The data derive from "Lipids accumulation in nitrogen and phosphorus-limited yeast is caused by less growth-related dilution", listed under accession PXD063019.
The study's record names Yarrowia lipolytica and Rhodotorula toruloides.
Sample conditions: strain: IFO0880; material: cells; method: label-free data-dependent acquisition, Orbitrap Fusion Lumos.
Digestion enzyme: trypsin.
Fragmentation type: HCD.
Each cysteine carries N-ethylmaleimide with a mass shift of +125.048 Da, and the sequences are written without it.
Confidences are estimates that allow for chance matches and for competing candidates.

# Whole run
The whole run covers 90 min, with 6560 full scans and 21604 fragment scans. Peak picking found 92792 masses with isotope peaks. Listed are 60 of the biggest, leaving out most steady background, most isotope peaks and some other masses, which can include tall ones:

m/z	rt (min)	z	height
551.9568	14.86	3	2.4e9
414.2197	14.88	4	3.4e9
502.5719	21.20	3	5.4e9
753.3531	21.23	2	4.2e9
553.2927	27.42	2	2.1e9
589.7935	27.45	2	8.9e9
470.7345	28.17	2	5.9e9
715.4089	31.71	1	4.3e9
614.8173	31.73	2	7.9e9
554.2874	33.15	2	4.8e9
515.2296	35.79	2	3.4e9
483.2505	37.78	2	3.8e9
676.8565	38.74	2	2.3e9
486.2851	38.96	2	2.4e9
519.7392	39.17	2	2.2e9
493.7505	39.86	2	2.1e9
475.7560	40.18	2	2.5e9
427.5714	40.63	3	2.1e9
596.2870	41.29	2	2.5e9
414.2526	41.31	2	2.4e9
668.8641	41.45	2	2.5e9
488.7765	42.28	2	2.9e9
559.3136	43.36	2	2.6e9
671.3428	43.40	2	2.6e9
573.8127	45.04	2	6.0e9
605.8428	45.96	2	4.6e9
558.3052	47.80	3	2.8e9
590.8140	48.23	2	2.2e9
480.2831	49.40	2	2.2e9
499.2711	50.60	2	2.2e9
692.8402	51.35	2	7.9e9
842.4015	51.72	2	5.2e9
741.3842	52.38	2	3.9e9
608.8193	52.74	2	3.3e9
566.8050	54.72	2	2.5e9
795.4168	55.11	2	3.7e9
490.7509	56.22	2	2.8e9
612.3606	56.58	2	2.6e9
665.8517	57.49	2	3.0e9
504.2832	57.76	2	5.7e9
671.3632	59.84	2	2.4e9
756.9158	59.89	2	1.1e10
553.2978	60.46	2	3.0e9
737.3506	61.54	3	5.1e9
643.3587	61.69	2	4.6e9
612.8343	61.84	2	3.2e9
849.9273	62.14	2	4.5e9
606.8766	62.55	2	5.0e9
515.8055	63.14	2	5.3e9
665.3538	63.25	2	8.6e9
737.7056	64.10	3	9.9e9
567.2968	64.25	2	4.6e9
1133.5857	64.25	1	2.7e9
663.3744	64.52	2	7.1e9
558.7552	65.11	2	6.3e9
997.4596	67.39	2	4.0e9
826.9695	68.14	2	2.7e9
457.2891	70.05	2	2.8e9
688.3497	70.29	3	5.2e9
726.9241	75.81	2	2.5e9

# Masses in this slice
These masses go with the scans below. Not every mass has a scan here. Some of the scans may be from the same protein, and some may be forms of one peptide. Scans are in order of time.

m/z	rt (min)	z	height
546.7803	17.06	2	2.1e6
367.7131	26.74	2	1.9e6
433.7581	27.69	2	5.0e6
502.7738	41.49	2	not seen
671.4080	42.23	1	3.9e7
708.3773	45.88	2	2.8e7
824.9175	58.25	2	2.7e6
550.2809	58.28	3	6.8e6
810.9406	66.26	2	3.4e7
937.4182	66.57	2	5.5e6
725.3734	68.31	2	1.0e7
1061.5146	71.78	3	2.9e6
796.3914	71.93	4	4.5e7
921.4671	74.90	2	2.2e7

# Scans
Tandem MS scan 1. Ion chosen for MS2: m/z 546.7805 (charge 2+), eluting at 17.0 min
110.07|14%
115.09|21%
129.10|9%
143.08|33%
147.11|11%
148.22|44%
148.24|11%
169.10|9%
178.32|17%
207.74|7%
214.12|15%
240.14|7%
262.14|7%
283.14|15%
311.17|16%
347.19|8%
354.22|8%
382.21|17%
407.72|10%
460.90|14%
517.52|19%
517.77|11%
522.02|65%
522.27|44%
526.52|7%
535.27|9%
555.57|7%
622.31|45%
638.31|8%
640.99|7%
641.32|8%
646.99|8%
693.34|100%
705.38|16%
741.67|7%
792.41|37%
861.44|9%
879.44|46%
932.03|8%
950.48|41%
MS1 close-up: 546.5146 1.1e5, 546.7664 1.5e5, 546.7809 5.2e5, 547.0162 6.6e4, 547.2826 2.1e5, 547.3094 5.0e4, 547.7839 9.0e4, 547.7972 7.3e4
Match: AAASVASTATDK, firm, 99%
Peaks accounted for: 693.34 [y7]; 879.44 [y9]; 622.31 [y6]; 950.48 [y10]; 792.41 [y8]; 143.08 [b2]; 115.09 [a2]; 382.21 [b5-H2O]; 214.12 [b3]; 283.14 [b4-H2O]; 147.11 [y1]; 129.10 [y1-H2O]; 535.27 [y5]; 861.44 [y9-H2O]; 641.32 [b8-H2O]; 262.14 [y2]

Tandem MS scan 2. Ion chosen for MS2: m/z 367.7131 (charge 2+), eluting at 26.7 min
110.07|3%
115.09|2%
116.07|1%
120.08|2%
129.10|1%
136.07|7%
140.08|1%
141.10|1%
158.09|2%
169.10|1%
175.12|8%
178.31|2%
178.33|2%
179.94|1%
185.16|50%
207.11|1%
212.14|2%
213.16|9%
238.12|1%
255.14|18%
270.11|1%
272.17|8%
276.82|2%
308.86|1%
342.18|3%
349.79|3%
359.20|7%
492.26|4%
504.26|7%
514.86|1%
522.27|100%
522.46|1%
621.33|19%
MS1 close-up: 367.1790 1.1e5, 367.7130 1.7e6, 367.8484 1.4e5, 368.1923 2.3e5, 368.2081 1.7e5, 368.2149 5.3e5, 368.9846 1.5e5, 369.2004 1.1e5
Match: none found

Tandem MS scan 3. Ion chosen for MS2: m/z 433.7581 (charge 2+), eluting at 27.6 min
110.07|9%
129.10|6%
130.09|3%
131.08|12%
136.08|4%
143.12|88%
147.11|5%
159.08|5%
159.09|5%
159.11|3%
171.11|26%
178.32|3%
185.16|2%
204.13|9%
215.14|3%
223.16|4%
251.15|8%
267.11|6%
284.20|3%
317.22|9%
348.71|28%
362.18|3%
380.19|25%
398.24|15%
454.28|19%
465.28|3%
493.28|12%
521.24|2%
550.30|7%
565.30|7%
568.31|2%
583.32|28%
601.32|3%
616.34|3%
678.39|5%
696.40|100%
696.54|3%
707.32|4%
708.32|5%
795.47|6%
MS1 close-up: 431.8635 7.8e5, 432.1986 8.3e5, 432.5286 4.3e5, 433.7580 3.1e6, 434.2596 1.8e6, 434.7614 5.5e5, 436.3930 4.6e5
Match: AVLEHLGK, firm, 98%
Peaks accounted for: 696.40 [y6]; 143.12 [a2]; 583.32 [y5]; 348.71 [y6++]; 171.11 [b2]; 380.19 [int(LEH)]; 454.28 [y4]; 398.24 [y7++]; 493.28 [int(LEHL)]; 317.22 [y3]; 110.07 [imm H]; 204.13 [y2]; 251.15 [int(HL)]; 550.30 [b5]; 565.30 [y5-H2O]; 795.47 [y7]; 267.11 [int(EH)]; 129.10 [y1-H2O]; 147.11 [y1]; 678.39 [y6-H2O]; 223.16 [int(HL-CO)]; 130.09 [y1-NH3]; 284.20 [b3]; 362.18 [int(LEH-H2O)]

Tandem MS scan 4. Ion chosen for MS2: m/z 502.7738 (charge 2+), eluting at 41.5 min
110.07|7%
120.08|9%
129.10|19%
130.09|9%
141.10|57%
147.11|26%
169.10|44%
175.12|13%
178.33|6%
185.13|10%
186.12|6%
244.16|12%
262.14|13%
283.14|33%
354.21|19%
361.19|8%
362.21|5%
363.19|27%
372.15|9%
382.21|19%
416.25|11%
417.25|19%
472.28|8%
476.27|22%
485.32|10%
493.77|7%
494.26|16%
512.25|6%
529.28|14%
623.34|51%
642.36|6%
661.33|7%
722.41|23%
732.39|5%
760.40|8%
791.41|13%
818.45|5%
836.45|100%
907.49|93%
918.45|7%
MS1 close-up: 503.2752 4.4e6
Match: PANVFITDK, firm, 99%
Peaks accounted for: 836.45 [y7]; 907.49 [y8]; 141.10 [a2]; 623.34 [y5]; 169.10 [b2]; 283.14 [b3]; 363.19 [y3]; 147.11 [y1]; 722.41 [y6]; 476.27 [y4]; 382.21 [b4]; 129.10 [y1-H2O]; 354.21 [a4]; 494.26 [prec-NH3++]; 529.28 [b5]; 262.14 [y2]; 120.08 [imm F]; 130.09 [y1-NH3]; 361.19 [int(NVF)]; 493.77 [prec-H2O++]; 512.25 [b5-NH3]; 642.36 [b6]; 362.21 [int(FIT)]

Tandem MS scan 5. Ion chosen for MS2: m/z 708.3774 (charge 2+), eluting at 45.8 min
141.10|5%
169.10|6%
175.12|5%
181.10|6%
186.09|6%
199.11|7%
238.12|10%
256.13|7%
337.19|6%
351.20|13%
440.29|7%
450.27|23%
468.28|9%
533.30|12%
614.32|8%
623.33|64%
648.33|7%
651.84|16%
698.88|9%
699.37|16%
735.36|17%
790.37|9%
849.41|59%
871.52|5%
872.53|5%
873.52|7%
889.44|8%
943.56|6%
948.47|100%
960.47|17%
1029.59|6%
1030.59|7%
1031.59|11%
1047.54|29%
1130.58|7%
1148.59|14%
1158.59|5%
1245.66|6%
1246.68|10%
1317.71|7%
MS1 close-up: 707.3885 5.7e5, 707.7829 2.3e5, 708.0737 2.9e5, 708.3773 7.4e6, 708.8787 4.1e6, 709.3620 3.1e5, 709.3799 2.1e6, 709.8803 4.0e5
Match: LGPTVVNSDGTLSR, firm, 99%
Peaks accounted for: 948.47 [y9]; 623.33 [y12++]; 849.41 [y8]; 1047.54 [y10]; 450.27 [b5-H2O]; 735.36 [y7]; 651.84 [y13++]; 699.37 [prec-H2O++]; 1148.59 [y11]; 351.20 [b4-H2O]; 533.30 [y5]; 238.12 [int(GPT-H2O)]; 468.28 [b5]; 614.32 [y12-H2O++]; 1130.58 [y11-H2O]; 256.13 [int(GPT)]; 440.29 [a5]; 648.33 [y6]; 199.11 [int(PT)]; 181.10 [int(PT-H2O)]; 175.12 [y1]

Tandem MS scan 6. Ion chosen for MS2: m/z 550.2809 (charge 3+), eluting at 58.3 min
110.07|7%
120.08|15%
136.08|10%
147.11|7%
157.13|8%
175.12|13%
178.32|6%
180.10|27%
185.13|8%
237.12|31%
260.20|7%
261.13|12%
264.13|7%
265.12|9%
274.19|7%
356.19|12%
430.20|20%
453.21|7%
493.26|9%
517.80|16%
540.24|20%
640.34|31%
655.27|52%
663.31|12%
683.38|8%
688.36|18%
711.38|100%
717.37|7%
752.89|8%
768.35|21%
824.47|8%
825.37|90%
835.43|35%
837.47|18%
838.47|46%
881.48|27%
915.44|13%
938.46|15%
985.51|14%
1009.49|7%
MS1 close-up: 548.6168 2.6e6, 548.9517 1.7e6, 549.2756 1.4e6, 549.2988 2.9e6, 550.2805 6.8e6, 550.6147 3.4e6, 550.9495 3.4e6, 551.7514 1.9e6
Match: RSDAPLALGLDSYDR, firm, 99%
Peaks accounted for: 711.38 [b7]; 825.37 [y7]; 655.27 [y5]; 640.34 [b6]; 881.48 [b9]; 768.35 [y6]; 430.20 [b4]; 540.24 [y4]; 938.46 [y8]; 175.12 [y1]; 356.19 [b7++]; 136.08 [imm Y]; 185.13 [int(LA)]; 824.47 [b8]; 157.13 [int(LA-CO)]; 683.38 [a7]; 264.13 [b5++]; 1009.49 [y9]; 453.21 [y3]

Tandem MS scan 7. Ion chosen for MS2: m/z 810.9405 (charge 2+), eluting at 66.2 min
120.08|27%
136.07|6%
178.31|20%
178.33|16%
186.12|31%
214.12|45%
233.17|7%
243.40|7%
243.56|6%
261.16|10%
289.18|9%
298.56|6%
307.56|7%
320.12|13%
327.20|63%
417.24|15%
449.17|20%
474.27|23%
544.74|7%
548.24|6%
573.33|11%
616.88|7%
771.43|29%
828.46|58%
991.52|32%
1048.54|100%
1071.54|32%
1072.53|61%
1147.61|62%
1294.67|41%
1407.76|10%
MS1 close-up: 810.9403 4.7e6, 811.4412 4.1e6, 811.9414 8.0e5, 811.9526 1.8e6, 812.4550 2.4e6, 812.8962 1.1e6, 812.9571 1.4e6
Match: NVLFVGYGPSAVQAAK, firm, 99%
Peaks accounted for: 1048.54 [y11]; 327.20 [b3]; 1147.61 [y12]; 828.46 [y9]; 214.12 [b2]; 1294.67 [y13]; 991.52 [y10]; 186.12 [a2]; 771.43 [y8]; 120.08 [imm F]; 474.27 [b4]; 417.24 [y4]; 573.33 [b5]; 1407.76 [y14]; 261.16 [int(LF)]; 289.18 [y3]; 233.17 [int(LF-CO)]; 136.07 [imm Y]

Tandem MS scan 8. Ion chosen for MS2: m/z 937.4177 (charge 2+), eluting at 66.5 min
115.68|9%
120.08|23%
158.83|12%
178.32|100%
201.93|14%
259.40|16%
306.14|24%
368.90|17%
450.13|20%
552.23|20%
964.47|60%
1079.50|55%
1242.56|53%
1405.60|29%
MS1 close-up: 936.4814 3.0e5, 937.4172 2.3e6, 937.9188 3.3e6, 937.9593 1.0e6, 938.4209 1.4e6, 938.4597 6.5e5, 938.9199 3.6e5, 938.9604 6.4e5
Match: TGFYYYDGPEITYER, good, 90%
Peaks accounted for: 964.47 [y8]; 1079.50 [y9]; 1242.56 [y10]; 306.14 [b3]; 120.08 [imm F]

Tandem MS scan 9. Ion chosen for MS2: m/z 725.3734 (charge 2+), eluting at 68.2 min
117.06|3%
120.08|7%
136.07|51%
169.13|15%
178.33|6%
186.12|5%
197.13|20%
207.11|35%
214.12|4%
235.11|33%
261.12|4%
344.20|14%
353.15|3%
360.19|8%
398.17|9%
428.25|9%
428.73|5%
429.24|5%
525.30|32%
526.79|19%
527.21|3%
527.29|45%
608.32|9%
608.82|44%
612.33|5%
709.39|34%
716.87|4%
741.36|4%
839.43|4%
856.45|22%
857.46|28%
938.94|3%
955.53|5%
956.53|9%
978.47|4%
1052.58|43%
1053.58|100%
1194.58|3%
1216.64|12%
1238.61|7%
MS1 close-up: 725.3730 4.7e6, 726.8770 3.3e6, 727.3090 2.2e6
Match: SFYPVFPSPPPSK, firm, 99%
Peaks accounted for: 136.07 [imm Y]; 1052.58 [y10]; 207.11 [a2]; 709.39 [y7]; 235.11 [b2]; 525.30 [y5]; 856.45 [y8]; 197.13 [int(PV)]; 526.79 [y10++]; 169.13 [int(PV-CO)]; 344.20 [int(PVF)]; 608.32 [y11++]; 428.25 [y4]; 398.17 [b3]; 360.19 [int(YPV)]; 120.08 [imm F]; 612.33 [y6]; 955.53 [y9]; 428.73 [y8++]; 261.12 [int(YP)]; 839.43 [y8-NH3]; 741.36 [b6]

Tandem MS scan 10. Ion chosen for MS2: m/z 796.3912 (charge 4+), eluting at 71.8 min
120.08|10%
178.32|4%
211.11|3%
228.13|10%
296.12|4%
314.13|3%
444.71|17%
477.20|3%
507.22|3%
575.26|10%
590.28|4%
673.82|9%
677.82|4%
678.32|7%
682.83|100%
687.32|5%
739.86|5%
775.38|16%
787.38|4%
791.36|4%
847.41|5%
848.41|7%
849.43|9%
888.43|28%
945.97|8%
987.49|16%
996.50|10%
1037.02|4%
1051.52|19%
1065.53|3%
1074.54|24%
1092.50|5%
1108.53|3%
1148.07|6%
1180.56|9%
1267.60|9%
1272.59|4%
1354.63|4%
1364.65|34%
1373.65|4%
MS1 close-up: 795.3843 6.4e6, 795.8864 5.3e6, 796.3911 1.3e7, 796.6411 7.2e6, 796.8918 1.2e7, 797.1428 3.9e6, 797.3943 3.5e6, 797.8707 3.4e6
Match: AVVEAIHEPPQEPHADGITVGFPWEEEAK, good, 90%
Peaks accounted for: 1074.54 [b21++]; 444.71 [y7++]; 987.49 [b19-H2O++]; 996.50 [b19++]; 120.08 [imm F]; 945.97 [b18++]; 1148.07 [b22++]; 1092.50 [y9]; 791.36 [y6]; 1037.02 [b20-H2O++]; 1065.53 [b21-H2O++]

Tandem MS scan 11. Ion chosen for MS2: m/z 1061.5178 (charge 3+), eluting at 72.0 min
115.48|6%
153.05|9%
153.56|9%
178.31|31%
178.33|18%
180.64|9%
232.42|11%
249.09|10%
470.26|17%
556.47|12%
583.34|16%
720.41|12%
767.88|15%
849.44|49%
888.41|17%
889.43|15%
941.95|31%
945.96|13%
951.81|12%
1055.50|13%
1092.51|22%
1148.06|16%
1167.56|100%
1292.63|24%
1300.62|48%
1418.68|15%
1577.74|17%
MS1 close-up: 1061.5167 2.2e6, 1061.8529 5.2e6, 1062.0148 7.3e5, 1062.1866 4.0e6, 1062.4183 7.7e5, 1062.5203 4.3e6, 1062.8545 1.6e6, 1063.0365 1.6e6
The same neutral mass as scan 10, at another charge and at about the same time. Shared peaks include that scan's b18++, b22++ and y9.
Match: AVVEAIHEPPQEPHADGITVGFPWEEEAK, good, 90%
Peaks accounted for: 1167.56 [y21++]; 849.44 [b8]; 1300.62 [y23++]; 941.95 [y17++]; 1292.63 [y11]; 1092.51 [y9]; 888.41 [y7]; 1577.74 [y14]; 470.26 [b5]; 583.34 [b6]; 1148.06 [b22++]; 1418.68 [b26++]; 767.88 [b14++]; 889.43 [b17++]; 1055.50 [prec-H2O+++]; 945.96 [b18++]; 720.41 [b7]

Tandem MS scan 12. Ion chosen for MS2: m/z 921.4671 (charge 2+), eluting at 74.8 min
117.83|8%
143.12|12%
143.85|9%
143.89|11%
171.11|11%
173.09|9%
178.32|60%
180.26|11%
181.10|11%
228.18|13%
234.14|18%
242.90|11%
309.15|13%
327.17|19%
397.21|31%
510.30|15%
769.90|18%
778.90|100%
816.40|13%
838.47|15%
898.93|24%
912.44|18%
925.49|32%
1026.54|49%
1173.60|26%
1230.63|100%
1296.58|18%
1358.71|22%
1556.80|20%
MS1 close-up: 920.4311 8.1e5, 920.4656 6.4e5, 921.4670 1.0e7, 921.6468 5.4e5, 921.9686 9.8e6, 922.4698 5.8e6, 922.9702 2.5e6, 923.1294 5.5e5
Match: GLDPTQGFTSSLQLYSK, firm, 99%
Peaks accounted for: 778.90 [y14++]; 1230.63 [y11]; 1026.54 [y9]; 925.49 [y8]; 397.21 [y3]; 1173.60 [y10]; 1358.71 [y12]; 1556.80 [y14]; 327.17 [int(PTQ)]; 234.14 [y2]; 912.44 [prec-H2O++]; 769.90 [y14-H2O++]; 838.47 [y7]; 510.30 [y4]; 309.15 [int(PTQ-H2O)]; 816.40 [b8]; 143.12 [a2]; 171.11 [b2]

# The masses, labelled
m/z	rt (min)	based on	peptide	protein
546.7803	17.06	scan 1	AAASVASTATDK	Sister chromatid cohesion protein (A0A0K3CQW4)
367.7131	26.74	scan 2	no label	-
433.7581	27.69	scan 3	AVLEHLGK	Sister chromatid cohesion protein (A0A0K3CQW4)
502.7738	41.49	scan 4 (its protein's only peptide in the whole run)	PANVFITDK	BY PROTMAP: gi|342321674|gb|EGU13606.1| Wee1 [Rhodotorula glutinis ATCC 204091] (A0A0K3CCL4) (rests on one peptide)
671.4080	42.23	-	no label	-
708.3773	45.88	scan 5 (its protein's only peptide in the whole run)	LGPTVVNSDGTLSR	Fungal specific transcription factor (A0A2T0ADA6) (rests on one peptide)
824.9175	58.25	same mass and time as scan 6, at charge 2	RSDAPLALGLDSYDR	Sister chromatid cohesion protein (A0A0K3CQW4)
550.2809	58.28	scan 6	RSDAPLALGLDSYDR	Sister chromatid cohesion protein (A0A0K3CQW4)
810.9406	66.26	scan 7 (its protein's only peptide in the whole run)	NVLFVGYGPSAVQAAK	FAD/NAD(P)-binding domain-containing protein (A0A0K3CJL8) (rests on one peptide)
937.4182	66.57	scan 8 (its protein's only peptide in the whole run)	TGFYYYDGPEITYER	BY PROTMAP: gi|472586719|gb|EMS24238.1| regulatory subunit for Cdc7p protein kinase [Rhodosporidium toruloides NP11] gi|647398132|emb|CDR41759.1| RHTO0S06e05710g1_1 [Rhodosporidium toruloides] (A0A0K3C8N5) (rests on one peptide)
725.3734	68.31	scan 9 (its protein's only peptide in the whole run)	SFYPVFPSPPPSK	DNA polymerase alpha subunit B (A0A0K3C3I5) (rests on one peptide)
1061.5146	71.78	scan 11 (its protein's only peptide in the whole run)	AVVEAIHEPPQEPHADGITVGFPWEEEAK	Nuclear protein localization protein 4 (A0A0K3CED4) (rests on one peptide)
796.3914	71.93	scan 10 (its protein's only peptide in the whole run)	AVVEAIHEPPQEPHADGITVGFPWEEEAK	Nuclear protein localization protein 4 (A0A0K3CED4) (rests on one peptide)
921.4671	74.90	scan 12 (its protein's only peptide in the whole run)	GLDPTQGFTSSLQLYSK	RHTO0S11e06920g1_1 (A0A061BDK9) (rests on one peptide)

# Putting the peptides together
- Scans 1, 3 and 6: 3 peptides of Sister chromatid cohesion protein (FGENESH: predicted gene_14.261, A0A0K3CQW4). These scans cover residues 1083-1090, 1661-1672 and 1981-1995 of its 2042 residues.